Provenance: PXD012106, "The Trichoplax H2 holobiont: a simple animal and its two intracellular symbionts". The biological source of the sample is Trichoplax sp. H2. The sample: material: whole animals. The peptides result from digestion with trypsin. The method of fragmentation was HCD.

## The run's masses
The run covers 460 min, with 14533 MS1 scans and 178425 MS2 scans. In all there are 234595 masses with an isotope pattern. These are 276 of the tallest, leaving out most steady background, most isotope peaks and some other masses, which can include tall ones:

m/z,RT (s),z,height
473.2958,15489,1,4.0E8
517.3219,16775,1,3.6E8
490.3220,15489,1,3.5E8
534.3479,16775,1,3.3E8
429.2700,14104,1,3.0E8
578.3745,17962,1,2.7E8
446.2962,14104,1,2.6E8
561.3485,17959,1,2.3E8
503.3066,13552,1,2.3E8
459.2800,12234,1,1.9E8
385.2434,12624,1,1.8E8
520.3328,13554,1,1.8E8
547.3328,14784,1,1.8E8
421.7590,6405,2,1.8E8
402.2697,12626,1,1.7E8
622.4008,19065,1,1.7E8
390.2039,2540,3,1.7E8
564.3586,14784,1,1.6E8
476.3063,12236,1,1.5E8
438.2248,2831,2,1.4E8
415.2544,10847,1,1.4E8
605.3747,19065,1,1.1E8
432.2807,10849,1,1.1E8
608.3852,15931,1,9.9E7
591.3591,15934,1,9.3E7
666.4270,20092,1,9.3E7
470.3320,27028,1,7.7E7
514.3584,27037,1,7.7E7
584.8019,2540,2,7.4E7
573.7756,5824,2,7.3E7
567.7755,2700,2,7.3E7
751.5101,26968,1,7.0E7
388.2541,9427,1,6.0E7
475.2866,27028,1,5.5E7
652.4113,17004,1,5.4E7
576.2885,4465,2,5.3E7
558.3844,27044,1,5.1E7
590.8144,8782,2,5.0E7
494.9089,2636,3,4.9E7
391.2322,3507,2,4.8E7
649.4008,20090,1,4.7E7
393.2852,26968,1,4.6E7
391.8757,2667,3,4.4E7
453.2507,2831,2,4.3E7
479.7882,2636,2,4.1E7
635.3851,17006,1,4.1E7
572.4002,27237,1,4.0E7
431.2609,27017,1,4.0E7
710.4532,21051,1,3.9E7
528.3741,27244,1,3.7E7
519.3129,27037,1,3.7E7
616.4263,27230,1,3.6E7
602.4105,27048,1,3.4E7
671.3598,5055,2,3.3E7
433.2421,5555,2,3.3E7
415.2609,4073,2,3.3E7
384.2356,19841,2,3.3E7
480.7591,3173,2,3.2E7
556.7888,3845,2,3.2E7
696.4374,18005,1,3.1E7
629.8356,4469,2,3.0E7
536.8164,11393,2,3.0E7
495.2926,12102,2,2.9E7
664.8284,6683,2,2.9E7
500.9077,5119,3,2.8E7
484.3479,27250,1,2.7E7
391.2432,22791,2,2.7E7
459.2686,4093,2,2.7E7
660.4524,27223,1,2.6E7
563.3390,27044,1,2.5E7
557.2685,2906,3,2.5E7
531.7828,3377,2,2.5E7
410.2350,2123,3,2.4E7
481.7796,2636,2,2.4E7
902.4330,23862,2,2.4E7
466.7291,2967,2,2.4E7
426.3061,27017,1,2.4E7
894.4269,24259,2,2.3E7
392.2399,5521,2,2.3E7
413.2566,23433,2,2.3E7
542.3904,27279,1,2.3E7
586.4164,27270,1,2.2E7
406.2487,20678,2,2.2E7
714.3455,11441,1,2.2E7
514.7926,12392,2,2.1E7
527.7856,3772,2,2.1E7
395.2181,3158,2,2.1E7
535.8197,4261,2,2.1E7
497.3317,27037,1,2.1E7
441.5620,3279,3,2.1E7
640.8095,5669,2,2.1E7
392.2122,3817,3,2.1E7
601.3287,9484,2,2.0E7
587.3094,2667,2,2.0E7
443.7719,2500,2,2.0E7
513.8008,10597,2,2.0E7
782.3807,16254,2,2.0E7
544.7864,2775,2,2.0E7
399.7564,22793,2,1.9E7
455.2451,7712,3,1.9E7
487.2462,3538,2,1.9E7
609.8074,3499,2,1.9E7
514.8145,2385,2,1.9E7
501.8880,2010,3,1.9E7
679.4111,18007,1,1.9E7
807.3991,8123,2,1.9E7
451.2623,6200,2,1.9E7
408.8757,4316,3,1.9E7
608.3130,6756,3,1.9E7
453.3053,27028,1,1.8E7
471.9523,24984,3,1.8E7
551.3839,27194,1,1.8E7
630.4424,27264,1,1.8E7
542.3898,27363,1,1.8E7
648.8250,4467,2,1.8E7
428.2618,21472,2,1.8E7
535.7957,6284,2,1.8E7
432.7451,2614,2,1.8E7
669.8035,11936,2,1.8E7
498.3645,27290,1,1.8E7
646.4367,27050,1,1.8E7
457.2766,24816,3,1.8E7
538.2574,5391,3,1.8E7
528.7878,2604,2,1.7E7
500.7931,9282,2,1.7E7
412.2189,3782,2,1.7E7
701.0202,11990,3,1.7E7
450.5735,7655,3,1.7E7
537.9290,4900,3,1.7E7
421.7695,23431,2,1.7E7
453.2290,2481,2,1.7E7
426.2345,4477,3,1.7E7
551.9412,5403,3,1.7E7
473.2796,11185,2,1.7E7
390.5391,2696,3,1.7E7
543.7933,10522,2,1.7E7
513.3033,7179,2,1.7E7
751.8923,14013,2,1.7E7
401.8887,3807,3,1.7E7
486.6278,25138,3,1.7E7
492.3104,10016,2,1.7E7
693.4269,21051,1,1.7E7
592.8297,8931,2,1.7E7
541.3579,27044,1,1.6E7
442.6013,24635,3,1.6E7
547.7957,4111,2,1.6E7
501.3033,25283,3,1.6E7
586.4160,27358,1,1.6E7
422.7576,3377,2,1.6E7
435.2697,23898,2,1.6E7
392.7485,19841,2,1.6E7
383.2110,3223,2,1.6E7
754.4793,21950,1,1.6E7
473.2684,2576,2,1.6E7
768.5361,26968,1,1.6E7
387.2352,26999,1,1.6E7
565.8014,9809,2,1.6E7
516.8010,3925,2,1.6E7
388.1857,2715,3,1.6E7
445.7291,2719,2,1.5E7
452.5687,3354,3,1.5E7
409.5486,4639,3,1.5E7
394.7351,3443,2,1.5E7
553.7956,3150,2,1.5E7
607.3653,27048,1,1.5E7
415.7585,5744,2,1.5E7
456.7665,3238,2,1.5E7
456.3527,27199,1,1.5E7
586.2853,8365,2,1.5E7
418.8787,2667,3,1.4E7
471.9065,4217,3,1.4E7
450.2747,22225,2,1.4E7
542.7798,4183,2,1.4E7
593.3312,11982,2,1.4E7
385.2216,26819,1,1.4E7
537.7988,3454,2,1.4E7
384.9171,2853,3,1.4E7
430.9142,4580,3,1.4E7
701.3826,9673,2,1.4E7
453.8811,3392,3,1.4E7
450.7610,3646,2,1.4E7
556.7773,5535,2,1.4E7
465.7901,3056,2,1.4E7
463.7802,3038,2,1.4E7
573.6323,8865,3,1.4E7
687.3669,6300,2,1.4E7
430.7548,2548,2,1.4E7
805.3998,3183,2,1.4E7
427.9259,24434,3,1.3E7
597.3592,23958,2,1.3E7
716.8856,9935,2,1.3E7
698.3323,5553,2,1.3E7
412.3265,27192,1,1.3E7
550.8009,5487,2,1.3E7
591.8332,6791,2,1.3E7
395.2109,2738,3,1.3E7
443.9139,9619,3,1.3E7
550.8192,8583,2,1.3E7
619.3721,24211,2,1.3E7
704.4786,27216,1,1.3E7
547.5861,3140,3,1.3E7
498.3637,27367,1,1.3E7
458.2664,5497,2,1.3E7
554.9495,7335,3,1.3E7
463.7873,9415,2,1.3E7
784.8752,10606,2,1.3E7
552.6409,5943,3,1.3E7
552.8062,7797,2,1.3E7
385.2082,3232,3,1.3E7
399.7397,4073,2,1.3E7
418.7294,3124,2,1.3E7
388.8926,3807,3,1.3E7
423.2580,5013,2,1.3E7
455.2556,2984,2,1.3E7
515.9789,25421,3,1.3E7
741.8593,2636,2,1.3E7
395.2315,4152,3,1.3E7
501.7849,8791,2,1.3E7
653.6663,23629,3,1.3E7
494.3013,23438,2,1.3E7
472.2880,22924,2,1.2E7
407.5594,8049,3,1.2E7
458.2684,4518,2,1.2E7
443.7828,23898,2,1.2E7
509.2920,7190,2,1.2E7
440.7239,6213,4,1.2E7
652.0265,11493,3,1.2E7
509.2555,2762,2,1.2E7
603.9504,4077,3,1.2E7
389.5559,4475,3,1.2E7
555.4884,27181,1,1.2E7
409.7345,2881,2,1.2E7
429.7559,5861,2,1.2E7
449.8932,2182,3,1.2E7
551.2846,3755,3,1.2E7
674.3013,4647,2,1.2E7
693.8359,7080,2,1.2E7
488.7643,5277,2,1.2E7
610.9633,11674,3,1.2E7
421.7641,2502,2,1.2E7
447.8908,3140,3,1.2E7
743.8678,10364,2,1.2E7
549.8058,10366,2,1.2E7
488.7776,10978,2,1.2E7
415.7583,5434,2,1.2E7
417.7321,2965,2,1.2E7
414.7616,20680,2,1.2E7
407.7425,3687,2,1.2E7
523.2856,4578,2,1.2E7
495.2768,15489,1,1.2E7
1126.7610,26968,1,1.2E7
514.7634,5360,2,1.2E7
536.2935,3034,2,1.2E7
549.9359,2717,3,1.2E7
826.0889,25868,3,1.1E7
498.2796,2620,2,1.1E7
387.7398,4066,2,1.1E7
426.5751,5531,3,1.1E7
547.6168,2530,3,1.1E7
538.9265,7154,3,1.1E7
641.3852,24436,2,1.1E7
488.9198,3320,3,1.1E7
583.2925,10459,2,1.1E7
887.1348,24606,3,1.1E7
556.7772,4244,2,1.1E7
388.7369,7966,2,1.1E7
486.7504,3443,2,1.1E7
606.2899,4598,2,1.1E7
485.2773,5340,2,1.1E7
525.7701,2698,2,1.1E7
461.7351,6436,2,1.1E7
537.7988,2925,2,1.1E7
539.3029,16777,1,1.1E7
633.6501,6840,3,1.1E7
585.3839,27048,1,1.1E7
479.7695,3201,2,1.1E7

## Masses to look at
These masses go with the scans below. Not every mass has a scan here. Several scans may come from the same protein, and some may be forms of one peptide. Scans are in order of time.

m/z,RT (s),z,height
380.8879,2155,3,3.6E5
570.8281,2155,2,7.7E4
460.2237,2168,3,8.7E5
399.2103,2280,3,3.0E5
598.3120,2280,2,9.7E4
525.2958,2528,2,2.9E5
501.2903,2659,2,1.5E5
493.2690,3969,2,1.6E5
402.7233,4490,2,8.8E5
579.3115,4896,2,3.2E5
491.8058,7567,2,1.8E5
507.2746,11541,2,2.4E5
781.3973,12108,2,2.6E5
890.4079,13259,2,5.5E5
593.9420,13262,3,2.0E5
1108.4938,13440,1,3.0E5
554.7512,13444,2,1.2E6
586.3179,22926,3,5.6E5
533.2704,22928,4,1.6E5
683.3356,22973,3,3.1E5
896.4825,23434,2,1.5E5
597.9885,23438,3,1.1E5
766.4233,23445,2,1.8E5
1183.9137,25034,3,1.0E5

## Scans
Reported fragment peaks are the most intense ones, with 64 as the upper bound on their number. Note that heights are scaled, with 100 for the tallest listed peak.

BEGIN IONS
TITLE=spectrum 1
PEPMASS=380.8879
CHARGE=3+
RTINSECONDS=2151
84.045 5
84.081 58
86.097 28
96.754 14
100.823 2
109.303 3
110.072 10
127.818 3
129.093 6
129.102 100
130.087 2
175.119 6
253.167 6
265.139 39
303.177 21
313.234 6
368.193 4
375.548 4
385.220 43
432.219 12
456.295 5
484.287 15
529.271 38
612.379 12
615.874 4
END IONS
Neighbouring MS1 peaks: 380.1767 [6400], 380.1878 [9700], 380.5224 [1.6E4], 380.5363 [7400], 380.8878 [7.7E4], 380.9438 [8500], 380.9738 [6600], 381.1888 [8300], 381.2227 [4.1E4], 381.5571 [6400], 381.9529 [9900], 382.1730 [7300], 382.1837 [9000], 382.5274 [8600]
Proposed peptides:
1) LRDVKPEQR | almost certain
Peak assignments:
84.045  imm. E-H2O
84.081  imm. K-NH3
86.097  imm. L/I
175.119  y1
253.167  b2-NH3
265.139  y4++
303.177  y2
368.193  b3-NH3
385.220  b3
432.219  y3
456.295  a4
484.287  b4
529.271  y4
612.379  b5

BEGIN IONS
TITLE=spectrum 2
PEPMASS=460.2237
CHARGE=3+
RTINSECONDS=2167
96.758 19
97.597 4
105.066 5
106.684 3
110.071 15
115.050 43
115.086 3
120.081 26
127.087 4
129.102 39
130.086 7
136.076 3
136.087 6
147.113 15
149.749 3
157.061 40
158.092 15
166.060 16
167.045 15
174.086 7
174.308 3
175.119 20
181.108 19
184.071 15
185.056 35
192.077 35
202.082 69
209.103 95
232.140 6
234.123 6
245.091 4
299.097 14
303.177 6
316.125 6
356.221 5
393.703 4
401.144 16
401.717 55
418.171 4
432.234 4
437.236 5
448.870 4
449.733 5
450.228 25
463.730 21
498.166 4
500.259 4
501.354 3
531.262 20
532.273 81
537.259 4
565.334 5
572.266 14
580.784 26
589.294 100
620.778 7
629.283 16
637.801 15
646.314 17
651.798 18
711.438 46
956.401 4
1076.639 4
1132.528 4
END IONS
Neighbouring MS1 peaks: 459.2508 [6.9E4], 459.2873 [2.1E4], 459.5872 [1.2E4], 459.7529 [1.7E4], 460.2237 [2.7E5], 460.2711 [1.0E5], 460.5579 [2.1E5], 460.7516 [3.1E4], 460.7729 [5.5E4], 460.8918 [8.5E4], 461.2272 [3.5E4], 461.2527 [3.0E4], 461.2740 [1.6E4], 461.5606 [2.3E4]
Proposed peptides: not identified

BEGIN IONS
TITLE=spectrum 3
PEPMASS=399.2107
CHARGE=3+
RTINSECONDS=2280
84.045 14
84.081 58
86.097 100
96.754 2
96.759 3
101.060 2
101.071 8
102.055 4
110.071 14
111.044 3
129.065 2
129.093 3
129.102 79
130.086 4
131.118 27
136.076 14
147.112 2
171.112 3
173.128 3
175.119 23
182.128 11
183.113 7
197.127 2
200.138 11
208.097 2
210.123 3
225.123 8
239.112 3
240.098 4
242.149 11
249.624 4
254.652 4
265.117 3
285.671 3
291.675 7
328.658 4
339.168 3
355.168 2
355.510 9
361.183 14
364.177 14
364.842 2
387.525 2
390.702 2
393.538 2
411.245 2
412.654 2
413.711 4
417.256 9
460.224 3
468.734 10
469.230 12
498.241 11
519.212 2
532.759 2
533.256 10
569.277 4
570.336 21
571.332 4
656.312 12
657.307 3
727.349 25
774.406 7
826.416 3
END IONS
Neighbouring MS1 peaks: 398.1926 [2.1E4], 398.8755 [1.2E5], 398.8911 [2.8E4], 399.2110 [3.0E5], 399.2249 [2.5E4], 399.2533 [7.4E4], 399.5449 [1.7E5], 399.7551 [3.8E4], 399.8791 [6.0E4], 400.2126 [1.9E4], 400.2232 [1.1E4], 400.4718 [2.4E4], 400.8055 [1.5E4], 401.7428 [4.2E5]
Proposed peptides:
1) LQQVASAHGER | almost certain
Peak assignments:
84.045  imm. E-H2O
86.097  imm. L/I
101.071  imm. Q
102.055  imm. E
110.071  imm. H
171.112  internal VA
175.119  y1
225.123  b2-NH3
242.149  b2
249.624  y4++
328.658  y6++
355.168  y7-H2O++
361.183  y3
364.177  y7++
393.538  precursor-NH3+++
413.711  y8++
468.734  y9-H2O++
469.230  y9-NH3++
498.241  y4
532.759  y10-H2O++
533.256  y10-NH3++
569.277  y5
656.312  y6
727.349  y7
826.416  y8

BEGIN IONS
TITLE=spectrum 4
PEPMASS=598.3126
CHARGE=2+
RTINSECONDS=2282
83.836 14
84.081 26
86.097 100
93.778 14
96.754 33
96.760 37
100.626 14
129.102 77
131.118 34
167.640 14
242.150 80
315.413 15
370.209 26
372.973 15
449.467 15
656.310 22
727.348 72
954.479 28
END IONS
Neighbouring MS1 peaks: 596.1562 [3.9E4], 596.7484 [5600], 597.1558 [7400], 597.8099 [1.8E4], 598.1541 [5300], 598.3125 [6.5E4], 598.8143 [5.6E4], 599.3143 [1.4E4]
Same neutral mass as scan 3, in a different charge state and at about the same time. The peaks in common include that scan's b2, y6 and y7.
Proposed peptides:
1) LQQVASAHGER | highly likely
Peak assignments:
86.097  imm. L/I
242.150  b2
370.209  b3
656.310  y6
727.348  y7
954.479  y9

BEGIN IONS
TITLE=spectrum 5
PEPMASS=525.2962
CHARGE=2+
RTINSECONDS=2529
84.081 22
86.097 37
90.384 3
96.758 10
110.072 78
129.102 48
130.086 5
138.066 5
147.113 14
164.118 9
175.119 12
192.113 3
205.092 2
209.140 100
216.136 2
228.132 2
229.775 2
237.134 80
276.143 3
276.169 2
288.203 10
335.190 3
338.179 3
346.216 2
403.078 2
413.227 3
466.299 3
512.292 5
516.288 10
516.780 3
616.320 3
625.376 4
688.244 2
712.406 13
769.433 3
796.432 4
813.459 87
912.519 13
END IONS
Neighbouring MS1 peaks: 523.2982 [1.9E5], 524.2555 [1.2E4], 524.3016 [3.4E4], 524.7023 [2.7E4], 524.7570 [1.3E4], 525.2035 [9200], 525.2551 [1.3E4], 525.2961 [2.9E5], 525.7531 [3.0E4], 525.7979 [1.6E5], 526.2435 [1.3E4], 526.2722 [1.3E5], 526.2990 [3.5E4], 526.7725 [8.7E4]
Proposed peptides:
1) HVTSIVHTR | almost certain
Peak assignments:
86.097  imm. L/I
110.072  imm. H
175.119  y1
209.140  a2
237.134  b2
276.169  y2
338.179  b3
413.227  y3
512.292  y4
516.288  precursor-H2O++
516.780  precursor-NH3++
625.376  y5
712.406  y6
796.432  y7-NH3
813.459  y7
912.519  y8

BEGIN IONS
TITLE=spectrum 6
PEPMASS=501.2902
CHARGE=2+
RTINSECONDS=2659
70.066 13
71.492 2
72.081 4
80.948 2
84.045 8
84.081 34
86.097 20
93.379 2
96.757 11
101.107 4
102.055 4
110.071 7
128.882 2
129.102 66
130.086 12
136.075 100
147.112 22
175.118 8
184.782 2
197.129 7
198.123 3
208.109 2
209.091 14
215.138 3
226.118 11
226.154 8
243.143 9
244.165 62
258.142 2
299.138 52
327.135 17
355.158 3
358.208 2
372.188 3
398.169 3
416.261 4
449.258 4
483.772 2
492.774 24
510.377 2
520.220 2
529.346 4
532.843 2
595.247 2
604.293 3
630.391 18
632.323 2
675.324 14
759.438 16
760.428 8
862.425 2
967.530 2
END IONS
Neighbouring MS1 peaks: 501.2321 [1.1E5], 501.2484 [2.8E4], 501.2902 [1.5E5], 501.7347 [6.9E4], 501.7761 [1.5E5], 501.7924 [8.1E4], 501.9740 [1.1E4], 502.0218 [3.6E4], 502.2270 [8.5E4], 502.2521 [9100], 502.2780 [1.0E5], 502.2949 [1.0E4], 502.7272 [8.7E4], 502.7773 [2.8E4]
Proposed peptides:
1) NKETIAAVR | almost certain
Peak assignments:
72.081  imm. V
84.045  imm. E-H2O
84.081  imm. K-NH3
86.097  imm. L/I
101.107  imm. K
102.055  imm. E
175.118  y1
226.118  b2-NH3
243.143  b2
355.158  b3-NH3
372.188  b3
416.261  y4
492.774  precursor-NH3++
529.346  y5
630.391  y6
759.438  y7

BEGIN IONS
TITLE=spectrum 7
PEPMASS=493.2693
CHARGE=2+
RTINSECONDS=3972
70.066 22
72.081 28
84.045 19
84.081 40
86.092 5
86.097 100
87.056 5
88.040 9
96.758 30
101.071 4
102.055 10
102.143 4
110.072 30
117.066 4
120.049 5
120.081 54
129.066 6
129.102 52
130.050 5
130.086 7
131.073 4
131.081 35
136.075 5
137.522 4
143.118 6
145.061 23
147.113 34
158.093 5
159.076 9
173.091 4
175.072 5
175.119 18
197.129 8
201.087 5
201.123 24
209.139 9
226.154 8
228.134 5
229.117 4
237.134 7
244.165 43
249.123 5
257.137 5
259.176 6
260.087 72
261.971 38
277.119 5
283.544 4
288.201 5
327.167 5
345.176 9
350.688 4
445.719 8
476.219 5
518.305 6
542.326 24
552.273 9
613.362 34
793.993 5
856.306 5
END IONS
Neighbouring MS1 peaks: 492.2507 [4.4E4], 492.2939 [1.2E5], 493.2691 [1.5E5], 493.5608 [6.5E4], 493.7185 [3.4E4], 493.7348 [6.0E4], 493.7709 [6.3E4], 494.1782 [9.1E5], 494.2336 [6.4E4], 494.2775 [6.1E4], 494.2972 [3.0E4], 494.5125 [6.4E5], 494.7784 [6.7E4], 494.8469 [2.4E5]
Proposed peptides:
1) SGDIAAVQPK | almost certain
Peak assignments:
70.066  imm. P
72.081  imm. V
84.045  imm. Q-NH3
84.081  imm. K-NH3
86.097  imm. L/I
88.040  imm. D
101.071  imm. Q
117.066  a2
129.102  y1-H2O
130.086  y1-NH3
145.061  b2
147.113  y1
201.123  internal DI-CO
226.154  y2-H2O
228.134  internal VQ
229.117  internal DI
244.165  y2
260.087  b3
542.326  y5
613.362  y6

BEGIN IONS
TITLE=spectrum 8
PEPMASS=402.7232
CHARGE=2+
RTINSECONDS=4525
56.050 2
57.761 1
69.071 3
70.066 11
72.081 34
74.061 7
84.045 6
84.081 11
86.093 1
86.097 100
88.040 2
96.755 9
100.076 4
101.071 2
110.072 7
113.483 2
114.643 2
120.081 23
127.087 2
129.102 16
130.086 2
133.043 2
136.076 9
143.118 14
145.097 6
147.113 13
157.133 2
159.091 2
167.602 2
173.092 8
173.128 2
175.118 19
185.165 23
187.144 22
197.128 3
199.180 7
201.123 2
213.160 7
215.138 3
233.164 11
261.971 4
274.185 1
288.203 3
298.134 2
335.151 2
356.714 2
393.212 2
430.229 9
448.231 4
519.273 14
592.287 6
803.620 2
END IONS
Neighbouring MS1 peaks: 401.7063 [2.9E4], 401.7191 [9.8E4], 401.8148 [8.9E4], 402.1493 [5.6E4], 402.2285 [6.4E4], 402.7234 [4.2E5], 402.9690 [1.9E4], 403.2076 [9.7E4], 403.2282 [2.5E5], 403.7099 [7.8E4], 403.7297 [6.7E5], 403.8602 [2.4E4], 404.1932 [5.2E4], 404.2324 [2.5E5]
Proposed peptides:
1) VLSGLC[+57.0215]R | less likely
Peak assignments:
72.081  imm. V
86.097  imm. L/I
133.043  imm. C(cam)
173.128  internal LS-CO
175.118  y1
185.165  a2
201.123  internal LS
213.160  b2
335.151  y2
448.231  y3
592.287  y5

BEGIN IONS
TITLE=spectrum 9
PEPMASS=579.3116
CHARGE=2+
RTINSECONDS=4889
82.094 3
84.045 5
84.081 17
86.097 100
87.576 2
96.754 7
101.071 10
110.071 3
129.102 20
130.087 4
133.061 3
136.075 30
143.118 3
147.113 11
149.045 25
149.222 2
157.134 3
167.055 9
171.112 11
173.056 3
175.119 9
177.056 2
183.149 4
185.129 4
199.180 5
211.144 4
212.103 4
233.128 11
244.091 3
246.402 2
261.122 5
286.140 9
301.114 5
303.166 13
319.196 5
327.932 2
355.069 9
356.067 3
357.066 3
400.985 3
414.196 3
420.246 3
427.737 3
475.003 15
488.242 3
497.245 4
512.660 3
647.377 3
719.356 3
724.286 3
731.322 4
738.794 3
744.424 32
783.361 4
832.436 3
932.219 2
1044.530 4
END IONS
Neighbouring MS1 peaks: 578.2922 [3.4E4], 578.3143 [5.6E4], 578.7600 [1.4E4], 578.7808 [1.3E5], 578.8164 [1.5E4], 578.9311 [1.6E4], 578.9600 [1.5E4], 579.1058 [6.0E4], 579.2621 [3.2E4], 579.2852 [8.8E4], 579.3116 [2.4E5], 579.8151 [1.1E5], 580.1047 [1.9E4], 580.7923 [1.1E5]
Proposed peptides:
1) IGDQPNLTTAK | almost certain
Peak assignments:
84.045  imm. Q-NH3
84.081  imm. K-NH3
86.097  imm. L/I
101.071  imm. Q
129.102  y1-H2O
130.087  y1-NH3
143.118  a2
147.113  y1
171.112  b2
173.056  internal GD
212.103  internal PN
244.091  internal DQ
286.140  b3
301.114  internal GDQ
319.196  y3
414.196  b4
420.246  y4
427.737  y8-H2O++
647.377  y6
744.424  y7
1044.530  y10

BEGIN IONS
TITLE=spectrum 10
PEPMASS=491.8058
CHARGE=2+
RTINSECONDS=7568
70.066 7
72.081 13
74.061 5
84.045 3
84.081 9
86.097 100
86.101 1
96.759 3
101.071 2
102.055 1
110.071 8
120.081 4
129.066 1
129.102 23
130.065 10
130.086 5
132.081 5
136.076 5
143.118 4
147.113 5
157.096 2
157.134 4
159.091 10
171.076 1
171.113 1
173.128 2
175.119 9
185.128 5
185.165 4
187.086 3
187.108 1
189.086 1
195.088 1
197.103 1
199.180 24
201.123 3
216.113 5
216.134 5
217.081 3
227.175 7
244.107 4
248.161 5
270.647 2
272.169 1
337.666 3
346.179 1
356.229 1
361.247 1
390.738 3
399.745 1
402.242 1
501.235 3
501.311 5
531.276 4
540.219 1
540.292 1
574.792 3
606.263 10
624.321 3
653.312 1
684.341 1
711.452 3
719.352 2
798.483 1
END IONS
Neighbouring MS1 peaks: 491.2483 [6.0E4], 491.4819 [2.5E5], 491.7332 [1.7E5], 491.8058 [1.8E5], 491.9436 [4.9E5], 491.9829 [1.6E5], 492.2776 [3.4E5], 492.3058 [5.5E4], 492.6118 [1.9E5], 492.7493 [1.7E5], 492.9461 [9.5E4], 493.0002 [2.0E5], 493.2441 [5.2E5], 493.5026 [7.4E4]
Proposed peptides:
1) IASPIVVQR | almost certain
Peak assignments:
70.066  imm. P
72.081  imm. V
84.045  imm. Q-NH3
86.097  imm. L/I
101.071  imm. Q
157.134  a2
175.119  y1
185.128  b2
356.229  y6++
390.738  y7-H2O++
399.745  y7++
402.242  y3
501.311  y4
711.452  y6
798.483  y7

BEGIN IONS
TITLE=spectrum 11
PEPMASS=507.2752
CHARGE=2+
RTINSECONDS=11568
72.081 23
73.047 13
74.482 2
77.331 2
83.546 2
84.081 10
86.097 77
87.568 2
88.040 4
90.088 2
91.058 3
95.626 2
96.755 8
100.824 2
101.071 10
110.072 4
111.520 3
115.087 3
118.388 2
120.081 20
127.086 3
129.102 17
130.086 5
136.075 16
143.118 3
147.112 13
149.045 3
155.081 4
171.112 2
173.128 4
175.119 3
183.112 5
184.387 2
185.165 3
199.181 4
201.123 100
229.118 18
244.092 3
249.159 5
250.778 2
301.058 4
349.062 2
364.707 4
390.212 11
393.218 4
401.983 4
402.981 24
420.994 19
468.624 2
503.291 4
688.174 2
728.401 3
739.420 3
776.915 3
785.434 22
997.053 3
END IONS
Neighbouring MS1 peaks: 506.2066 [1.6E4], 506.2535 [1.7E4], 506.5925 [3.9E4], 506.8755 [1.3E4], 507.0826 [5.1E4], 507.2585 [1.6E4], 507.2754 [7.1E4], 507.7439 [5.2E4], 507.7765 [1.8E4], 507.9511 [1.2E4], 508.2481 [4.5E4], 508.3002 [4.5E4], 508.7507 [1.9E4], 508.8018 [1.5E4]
Proposed peptides:
1) DLGPQIGWK | almost certain
Peak assignments:
84.081  imm. K-NH3
86.097  imm. L/I
88.040  a1
101.071  imm. Q
127.086  internal GP-CO
129.102  y1-H2O
130.086  y1-NH3
143.118  internal LG-CO
147.112  y1
155.081  internal GP
171.112  internal LG
201.123  a2
229.118  b2
364.707  y6++
390.212  y3
393.218  y7++
503.291  y4
728.401  y6
785.434  y7

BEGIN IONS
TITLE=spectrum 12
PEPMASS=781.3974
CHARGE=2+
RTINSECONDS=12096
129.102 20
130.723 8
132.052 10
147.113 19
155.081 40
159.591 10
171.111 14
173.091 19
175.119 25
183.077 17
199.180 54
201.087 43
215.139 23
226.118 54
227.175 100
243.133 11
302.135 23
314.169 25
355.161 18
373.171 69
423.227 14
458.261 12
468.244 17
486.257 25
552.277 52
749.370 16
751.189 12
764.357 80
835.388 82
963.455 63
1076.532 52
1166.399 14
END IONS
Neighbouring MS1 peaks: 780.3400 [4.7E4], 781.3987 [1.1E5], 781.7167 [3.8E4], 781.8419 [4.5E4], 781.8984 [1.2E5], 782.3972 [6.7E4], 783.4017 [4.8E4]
Proposed peptides:
1) ATAEILQAPDETFR | almost certain
Peak assignments:
155.081  b2-H2O
173.091  b2
175.119  y1
183.077  internal AE-H2O
199.180  internal IL-CO
201.087  internal AE
215.139  internal EI-CO
226.118  b3-H2O
227.175  internal IL
243.133  internal EI
302.135  internal TAE
314.169  internal AEI
355.161  b4-H2O
373.171  b4
458.261  a5
468.244  b5-H2O
486.257  b5
552.277  y4
764.357  y6
835.388  y7
963.455  y8
1076.532  y9

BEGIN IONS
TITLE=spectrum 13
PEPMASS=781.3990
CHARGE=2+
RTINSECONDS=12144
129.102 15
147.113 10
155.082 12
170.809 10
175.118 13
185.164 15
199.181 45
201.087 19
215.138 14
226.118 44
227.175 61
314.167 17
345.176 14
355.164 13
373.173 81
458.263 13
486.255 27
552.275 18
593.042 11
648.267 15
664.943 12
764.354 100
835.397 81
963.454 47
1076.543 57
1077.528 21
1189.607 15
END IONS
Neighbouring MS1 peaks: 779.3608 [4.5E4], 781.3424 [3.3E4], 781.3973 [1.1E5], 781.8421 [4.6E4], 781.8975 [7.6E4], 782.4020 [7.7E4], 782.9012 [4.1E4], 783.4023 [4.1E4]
Same precursor as scan 12. Shared peaks include scan 12's b4, b5, y1, y4, y6, y7, y8 and y9.
Proposed peptides:
1) ATAEILQAPDETFR | almost certain
Peak assignments:
155.082  b2-H2O
175.118  y1
199.181  internal IL-CO
201.087  internal AE
226.118  b3-H2O
227.175  internal IL
345.176  a4
355.164  b4-H2O
373.173  b4
458.263  a5
486.255  b5
552.275  y4
764.354  y6
835.397  y7
963.454  y8
1076.543  y9
1189.607  y10

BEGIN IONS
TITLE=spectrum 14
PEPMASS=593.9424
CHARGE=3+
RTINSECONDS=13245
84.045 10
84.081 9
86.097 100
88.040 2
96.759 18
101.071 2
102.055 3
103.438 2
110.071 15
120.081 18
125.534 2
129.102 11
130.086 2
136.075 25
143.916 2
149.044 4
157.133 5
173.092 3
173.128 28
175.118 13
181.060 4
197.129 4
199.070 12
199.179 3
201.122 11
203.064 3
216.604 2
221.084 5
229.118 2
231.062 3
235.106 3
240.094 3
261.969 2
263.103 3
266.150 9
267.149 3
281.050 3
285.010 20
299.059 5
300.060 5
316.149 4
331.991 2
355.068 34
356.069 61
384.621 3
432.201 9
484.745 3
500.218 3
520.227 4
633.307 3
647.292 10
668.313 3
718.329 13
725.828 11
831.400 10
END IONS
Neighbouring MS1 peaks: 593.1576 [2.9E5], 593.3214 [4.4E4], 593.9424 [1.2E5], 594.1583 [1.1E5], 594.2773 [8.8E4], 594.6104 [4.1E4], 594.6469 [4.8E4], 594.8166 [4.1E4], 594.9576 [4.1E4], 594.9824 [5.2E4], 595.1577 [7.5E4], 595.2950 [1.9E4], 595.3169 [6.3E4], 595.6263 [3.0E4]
Proposed peptides:
1) [+42.0106]-SSIDFYGHLASQPC[+57.0215]R | almost certain
Peak assignments:
84.045  imm. Q-NH3
86.097  imm. L/I
88.040  imm. D
101.071  imm. Q
102.055  a1
110.071  imm. H
120.081  imm. F
136.075  imm. Y
173.128  internal SI-CO
175.118  y1
199.070  b2-H2O
201.122  internal SI
216.604  y3++
229.118  internal ID
235.106  internal DF-CO
263.103  internal DF
316.149  internal SID
432.201  y3
647.292  y5
668.313  y11++
718.329  y6
725.828  y12++

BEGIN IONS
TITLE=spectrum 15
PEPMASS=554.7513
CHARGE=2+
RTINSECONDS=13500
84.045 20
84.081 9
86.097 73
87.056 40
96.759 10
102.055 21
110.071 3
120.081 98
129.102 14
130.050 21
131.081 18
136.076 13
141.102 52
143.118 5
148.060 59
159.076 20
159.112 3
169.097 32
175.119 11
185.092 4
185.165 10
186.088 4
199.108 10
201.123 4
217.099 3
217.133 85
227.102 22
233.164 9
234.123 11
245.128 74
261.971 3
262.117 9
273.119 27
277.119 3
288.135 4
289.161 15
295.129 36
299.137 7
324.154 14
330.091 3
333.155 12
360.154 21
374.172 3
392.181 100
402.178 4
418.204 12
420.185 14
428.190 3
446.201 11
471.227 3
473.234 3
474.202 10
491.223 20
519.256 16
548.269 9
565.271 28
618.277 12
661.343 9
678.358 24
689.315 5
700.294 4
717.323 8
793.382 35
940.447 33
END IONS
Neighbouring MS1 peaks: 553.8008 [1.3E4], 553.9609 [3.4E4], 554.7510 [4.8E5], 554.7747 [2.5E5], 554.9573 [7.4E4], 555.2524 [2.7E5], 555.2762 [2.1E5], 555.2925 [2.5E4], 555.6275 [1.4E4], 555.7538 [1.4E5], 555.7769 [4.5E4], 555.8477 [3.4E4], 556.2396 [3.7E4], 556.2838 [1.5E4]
Proposed peptides:
1) SANFAPEPFE | almost certain
Peak assignments:
84.045  imm. E-H2O
87.056  imm. N
102.055  imm. E
120.081  imm. F
130.050  y1-H2O
131.081  a2
148.060  y1
159.076  b2
186.088  internal AN
199.108  internal PE-CO
217.133  internal PF-CO
227.102  internal PE
234.123  internal NF-CO
245.128  internal PF
262.117  internal NF
273.119  b3
277.119  y2-H2O
295.129  y2
324.154  internal PEP
333.155  internal ANF
374.172  y3-H2O
392.181  y3
402.178  b4-H2O
420.185  b4
471.227  internal PEPF
474.202  b5-NH3
491.223  b5
618.277  y5
689.315  y6
700.294  b7-NH3
717.323  b7
Likely interfering peptide: APFDLFENR, 2+, precursor 554.77. Ions: b2 169.097, y1 175.119, y2 289.161, y3 418.204, y4 565.271, y5 678.358, y6 793.382, y7 940.447

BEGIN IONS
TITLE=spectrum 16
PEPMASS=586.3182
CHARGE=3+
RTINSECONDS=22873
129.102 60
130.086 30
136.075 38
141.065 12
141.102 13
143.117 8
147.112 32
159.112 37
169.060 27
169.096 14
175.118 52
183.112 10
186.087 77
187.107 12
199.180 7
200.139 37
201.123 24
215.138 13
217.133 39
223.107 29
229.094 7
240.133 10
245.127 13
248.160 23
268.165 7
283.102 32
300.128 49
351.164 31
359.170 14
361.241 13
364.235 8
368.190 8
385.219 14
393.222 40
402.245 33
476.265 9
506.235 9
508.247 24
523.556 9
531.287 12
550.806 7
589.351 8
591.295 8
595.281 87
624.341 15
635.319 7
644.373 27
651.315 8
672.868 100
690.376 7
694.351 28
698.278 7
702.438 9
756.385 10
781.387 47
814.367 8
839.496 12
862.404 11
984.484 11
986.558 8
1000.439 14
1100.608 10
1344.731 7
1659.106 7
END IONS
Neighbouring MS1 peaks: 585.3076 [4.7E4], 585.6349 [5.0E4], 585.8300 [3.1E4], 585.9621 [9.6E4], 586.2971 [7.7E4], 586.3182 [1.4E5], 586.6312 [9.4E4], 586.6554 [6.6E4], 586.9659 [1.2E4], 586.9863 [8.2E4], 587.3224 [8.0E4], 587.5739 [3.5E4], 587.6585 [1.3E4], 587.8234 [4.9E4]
Proposed peptides:
1) ANNIPFNFHLIDLTK | almost certain
Peak assignments:
129.102  y1-H2O
130.086  y1-NH3
147.112  y1
169.060  b2-NH3
186.087  b2
248.160  y2
283.102  b3-NH3
300.128  b3
359.170  internal PFN
361.241  y3
364.235  internal HLI
476.265  y4
506.235  internal PFNF
550.806  y9++
589.351  y5
624.341  y10++
672.868  y11++
702.438  y6
756.385  internal PFNFHL
839.496  y7
986.558  y8
1100.608  y9
1344.731  y11

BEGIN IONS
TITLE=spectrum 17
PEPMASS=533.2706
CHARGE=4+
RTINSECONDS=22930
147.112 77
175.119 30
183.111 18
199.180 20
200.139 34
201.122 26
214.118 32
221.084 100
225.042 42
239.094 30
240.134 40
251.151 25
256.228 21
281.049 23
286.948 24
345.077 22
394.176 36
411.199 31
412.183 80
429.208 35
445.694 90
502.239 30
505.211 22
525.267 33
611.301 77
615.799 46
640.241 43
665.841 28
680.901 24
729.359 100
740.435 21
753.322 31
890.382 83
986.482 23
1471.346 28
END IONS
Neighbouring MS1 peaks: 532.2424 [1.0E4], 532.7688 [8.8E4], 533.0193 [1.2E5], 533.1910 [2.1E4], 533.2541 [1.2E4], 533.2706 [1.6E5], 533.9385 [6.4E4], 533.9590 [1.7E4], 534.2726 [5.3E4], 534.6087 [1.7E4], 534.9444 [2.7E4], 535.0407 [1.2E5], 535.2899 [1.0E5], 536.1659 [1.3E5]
Proposed peptides:
1) QKGDIEGAVNLLHLMDSC[+57.0215]K picked at isotope +2 | almost certain
Peak assignments:
147.112  y1
214.118  internal VN
240.134  b2-NH3
251.151  internal LH
394.176  y3
411.199  b4-H2O
412.183  b4-NH3
429.208  b4
445.694  y7++
502.239  y8++
525.267  b5-NH3
615.799  y10++
640.241  y5
729.359  y13++
753.322  y6
890.382  y7

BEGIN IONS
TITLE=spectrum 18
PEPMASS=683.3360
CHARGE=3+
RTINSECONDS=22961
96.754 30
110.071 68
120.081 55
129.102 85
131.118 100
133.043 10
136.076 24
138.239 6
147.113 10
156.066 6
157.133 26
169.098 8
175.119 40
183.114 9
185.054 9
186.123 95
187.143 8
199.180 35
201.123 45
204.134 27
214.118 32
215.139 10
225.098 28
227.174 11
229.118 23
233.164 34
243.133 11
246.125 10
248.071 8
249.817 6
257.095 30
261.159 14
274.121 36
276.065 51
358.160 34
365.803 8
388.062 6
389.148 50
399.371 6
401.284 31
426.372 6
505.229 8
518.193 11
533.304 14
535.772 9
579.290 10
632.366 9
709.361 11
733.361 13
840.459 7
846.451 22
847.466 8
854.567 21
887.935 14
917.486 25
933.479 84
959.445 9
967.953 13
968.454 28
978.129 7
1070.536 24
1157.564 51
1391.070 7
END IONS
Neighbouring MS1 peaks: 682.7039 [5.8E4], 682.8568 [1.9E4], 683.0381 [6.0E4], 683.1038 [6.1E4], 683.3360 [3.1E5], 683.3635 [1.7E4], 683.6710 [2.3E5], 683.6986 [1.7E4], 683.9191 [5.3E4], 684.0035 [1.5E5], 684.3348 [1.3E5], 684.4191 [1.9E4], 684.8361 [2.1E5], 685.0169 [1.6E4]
Proposed peptides:
1) IC[+57.0215]DLEFISHSLGC[+57.0215]DIIR | almost certain
Peak assignments:
110.071  imm. H
120.081  imm. F
133.043  imm. C(cam)
175.119  y1
246.125  a2
274.121  b2
358.160  internal DLE
389.148  b3
401.284  y3
505.229  internal DLEF
518.193  internal C[+57.0215]DLE
535.772  y9++
579.290  y10++
709.361  y12++
733.361  y6
846.451  y7
887.935  y15++
933.479  y8
959.445  y16-NH3++
967.953  y16++
968.454  y16++ iso1
1070.536  y9
1157.564  y10

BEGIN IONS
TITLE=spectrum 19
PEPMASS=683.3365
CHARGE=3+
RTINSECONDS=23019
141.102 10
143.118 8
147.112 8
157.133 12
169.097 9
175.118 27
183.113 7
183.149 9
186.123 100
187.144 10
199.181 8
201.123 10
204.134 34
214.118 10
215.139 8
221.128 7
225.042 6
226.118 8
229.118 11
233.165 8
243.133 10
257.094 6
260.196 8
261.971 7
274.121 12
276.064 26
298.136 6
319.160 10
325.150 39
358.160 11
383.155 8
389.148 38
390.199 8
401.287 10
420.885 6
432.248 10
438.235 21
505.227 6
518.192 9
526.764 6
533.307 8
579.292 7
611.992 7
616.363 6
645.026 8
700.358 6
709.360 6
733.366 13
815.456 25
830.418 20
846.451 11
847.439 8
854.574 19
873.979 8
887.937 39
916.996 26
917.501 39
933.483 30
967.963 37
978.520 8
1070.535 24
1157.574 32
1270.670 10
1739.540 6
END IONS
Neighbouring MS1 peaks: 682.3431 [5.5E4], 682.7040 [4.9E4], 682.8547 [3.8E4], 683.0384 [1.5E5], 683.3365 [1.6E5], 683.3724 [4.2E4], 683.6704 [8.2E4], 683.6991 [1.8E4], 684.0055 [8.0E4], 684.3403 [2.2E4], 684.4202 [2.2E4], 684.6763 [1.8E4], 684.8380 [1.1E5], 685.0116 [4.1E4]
Same precursor as scan 18. Shared peaks include that scan's y7, y8, y9, y10, y10++, y12++, y15++ and y16++.
Proposed peptides:
1) IC[+57.0215]DLEFISHSLGC[+57.0215]DIIR | almost certain
Peak assignments:
175.118  y1
274.121  b2
358.160  internal DLE
389.148  b3
401.287  y3
505.227  internal DLEF
518.192  internal C[+57.0215]DLE
526.764  y9-H2O++
579.292  y10++
700.358  y12-H2O++
709.360  y12++
733.366  y6
830.418  y14++
846.451  y7
887.937  y15++
933.483  y8
967.963  y16++
1070.535  y9
1157.574  y10
1270.670  y11

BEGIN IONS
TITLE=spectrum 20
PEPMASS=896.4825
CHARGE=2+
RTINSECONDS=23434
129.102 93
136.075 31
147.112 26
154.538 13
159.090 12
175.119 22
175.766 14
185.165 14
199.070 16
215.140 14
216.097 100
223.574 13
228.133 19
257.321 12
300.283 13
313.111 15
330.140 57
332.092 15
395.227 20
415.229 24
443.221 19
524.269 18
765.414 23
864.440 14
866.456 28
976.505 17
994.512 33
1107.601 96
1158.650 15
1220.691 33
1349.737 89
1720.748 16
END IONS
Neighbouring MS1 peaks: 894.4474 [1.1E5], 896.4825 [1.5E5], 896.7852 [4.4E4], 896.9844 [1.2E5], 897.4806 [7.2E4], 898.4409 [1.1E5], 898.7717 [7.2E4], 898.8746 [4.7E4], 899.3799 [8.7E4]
Proposed peptides:
1) TNNLEILQTLQEFTK | almost certain
Peak assignments:
129.102  y1-H2O
147.112  y1
199.070  b2-NH3
215.140  internal TL
216.097  b2
228.133  internal NL
313.111  b3-NH3
330.140  b3
395.227  y3
415.229  a4
443.221  b4
524.269  y4
765.414  y6
866.456  y7
976.505  y8-H2O
994.512  y8
1107.601  y9
1220.691  y10
1349.737  y11

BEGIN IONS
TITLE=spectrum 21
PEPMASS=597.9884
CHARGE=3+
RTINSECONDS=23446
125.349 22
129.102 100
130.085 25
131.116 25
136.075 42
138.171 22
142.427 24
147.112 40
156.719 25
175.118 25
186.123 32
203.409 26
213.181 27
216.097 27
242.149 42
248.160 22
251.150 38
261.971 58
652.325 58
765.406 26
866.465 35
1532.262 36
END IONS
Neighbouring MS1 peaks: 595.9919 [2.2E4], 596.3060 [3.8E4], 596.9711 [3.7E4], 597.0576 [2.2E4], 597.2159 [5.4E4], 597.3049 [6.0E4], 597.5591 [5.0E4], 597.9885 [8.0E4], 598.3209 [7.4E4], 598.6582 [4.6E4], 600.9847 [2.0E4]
Same neutral mass as scan 20, at another charge and at about the same time. Recurring here: that scan's b2, y1, y6 and y7.
Proposed peptides:
1) TNNLEILQTLQEFTK | highly likely
Peak assignments:
129.102  y1-H2O
130.085  y1-NH3
147.112  y1
216.097  b2
248.160  y2
652.325  y5
765.406  y6
866.465  y7

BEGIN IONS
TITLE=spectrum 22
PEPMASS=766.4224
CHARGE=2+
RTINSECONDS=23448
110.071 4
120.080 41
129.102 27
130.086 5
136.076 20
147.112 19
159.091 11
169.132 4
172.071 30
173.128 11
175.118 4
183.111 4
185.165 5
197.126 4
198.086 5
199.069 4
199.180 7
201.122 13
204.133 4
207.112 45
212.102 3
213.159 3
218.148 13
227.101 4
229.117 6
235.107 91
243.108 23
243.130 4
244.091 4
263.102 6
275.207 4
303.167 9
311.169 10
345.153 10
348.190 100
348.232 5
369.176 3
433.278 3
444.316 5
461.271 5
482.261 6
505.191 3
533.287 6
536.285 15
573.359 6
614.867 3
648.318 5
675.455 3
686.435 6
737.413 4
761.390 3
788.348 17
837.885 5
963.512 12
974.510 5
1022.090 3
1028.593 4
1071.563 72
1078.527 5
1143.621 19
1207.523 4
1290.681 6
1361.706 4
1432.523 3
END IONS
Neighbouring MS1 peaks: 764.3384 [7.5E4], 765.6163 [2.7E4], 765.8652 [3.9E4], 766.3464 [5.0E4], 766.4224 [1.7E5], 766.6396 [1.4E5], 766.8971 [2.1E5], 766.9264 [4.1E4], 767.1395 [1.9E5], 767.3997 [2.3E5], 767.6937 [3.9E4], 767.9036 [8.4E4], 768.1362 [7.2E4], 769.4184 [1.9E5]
Proposed peptides:
1) SFLIPNVLDSIEGK | almost certain
Peak assignments:
120.080  imm. F
129.102  y1-H2O
130.086  y1-NH3
147.112  y1
173.128  internal SI-CO
183.111  internal SI-H2O
185.165  internal VL-CO
201.122  internal SI
204.133  y2
207.112  a2
212.102  internal PN
213.159  internal VL
229.117  internal LD
235.107  b2
311.169  internal PNV
348.190  b3
433.278  a4
461.271  b4
533.287  y5
536.285  y10++
648.318  y6
974.510  y9
1071.563  y10
Likely interfering peptide: GNAFDDNLLELLAK, 2+, precursor 766.90. Ions: b2 172.071, y2 218.148, b3 243.108, y4 444.316, y5 573.359, y9 1028.593, y10 1143.621, y11 1290.681

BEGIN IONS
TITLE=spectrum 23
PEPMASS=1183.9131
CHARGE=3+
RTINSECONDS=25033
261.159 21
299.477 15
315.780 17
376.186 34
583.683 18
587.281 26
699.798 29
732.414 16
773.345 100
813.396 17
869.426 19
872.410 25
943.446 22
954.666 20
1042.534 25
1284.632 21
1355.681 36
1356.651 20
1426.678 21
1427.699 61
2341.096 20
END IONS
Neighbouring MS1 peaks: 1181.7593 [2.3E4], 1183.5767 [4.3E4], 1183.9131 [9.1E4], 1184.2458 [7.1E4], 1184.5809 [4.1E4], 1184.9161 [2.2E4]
Proposed peptides:
1) IFDIDYNEMQEILLASNLAANQVAVADNYYK picked at isotope +1 | more likely than not
2) IFDIDYNEMQEILLASNLAAN[+0.9840]QVAVADNYYK | less likely
Peak assignments (first sequence):
261.159  b2
376.186  b3
587.281  y4
773.345  y6
872.410  y7
943.446  y8
1042.534  y9
1284.632  y11
1355.681  y12
1426.678  y13

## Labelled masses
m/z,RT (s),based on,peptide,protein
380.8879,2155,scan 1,LRDVKPEQR,Pentatricopeptide repeat-containing protein-mitochondrial domain-containing protein (B3RJP9)
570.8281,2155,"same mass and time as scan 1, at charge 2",LRDVKPEQR,Pentatricopeptide repeat-containing protein-mitochondrial domain-containing protein (B3RJP9)
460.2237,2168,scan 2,unlabelled,-
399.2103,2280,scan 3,LQQVASAHGER,O-phosphoseryl-tRNA(Sec) selenium transferase (B3S364)
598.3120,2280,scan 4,LQQVASAHGER,O-phosphoseryl-tRNA(Sec) selenium transferase (B3S364)
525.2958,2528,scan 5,HVTSIVHTR,Pentatricopeptide repeat-containing protein-mitochondrial domain-containing protein (B3RJP9)
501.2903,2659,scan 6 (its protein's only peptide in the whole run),NKETIAAVR,RNA polymerase Rpb4/RPC9 core domain-containing protein (B3S032) (rests on one peptide)
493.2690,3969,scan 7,SGDIAAVQPK,O-phosphoseryl-tRNA(Sec) selenium transferase (B3S364)
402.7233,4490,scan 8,VLSGLC[+57.0215]R (only a guess),"Pentatricopeptide repeat-containing protein-mitochondrial domain-containing protein (B3RJP9), if the peptide is right"
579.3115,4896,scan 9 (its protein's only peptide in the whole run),IGDQPNLTTAK,Uncharacterized protein (B3S542) (rests on one peptide)
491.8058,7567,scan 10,IASPIVVQR,O-phosphoseryl-tRNA(Sec) selenium transferase (B3S364)
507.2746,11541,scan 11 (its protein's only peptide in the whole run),DLGPQIGWK,3-oxo-5-alpha-steroid 4-dehydrogenase C-terminal domain-containing protein (B3S4S8) (rests on one peptide)
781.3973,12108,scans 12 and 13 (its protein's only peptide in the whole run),ATAEILQAPDETFR,"L-threonine 3-dehydrogenase, mitochondrial (B3RV82) (rests on one peptide)"
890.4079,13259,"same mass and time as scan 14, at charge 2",[+42.0106]-SSIDFYGHLASQPC[+57.0215]R,glutathione transferase (B3S2J1)
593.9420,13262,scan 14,[+42.0106]-SSIDFYGHLASQPC[+57.0215]R,glutathione transferase (B3S2J1)
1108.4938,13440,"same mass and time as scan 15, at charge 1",SANFAPEPFE,glutathione transferase (B3S2J1)
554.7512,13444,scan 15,SANFAPEPFE,glutathione transferase (B3S2J1)
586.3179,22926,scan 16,ANNIPFNFHLIDLTK,glutathione transferase (B3S2J1)
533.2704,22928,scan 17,QKGDIEGAVNLLHLMDSC[+57.0215]K picked at isotope +2,Pentatricopeptide repeat-containing protein-mitochondrial domain-containing protein (B3RJP9)
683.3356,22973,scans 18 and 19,IC[+57.0215]DLEFISHSLGC[+57.0215]DIIR,Pentatricopeptide repeat-containing protein-mitochondrial domain-containing protein (B3RJP9)
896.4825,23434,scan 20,TNNLEILQTLQEFTK,Pentatricopeptide repeat-containing protein-mitochondrial domain-containing protein (B3RJP9)
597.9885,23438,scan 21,TNNLEILQTLQEFTK,Pentatricopeptide repeat-containing protein-mitochondrial domain-containing protein (B3RJP9)
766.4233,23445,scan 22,SFLIPNVLDSIEGK,Pentatricopeptide repeat-containing protein-mitochondrial domain-containing protein (B3RJP9)
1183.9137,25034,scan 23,IFDIDYNEMQEILLASNLAANQVAVADNYYK picked at isotope +1 (uncertain),Pentatricopeptide repeat-containing protein-mitochondrial domain-containing protein (B3RJP9)

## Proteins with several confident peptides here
- Scans 1, 5, 17, 18, 19, 20, 21, 22 and 23: 7 peptides of Pentatricopeptide repeat-containing protein-mitochondrial domain-containing protein (TRIADDRAFT_51543, B3RJP9, Trichoplax adhaerens). These scans cover residues 130-146, 152-160, 294-307, 432-450, 542-550, 815-845 and 869-883 of its 949 residues. Scan 8 may belong here too.
- Scans 3, 4, 7 and 10: 3 peptides of O-phosphoseryl-tRNA(Sec) selenium transferase (TRIADDRAFT_50605, B3S364, Trichoplax adhaerens). These scans cover residues 79-87, 98-107 and 352-362 of its 484 residues.
- Scans 14, 15 and 16: 3 peptides of glutathione transferase (TRIADDRAFT_63117, B3S2J1, Trichoplax adhaerens). These scans cover residues 2-16, 24-38 and 220-229 of its 229 residues.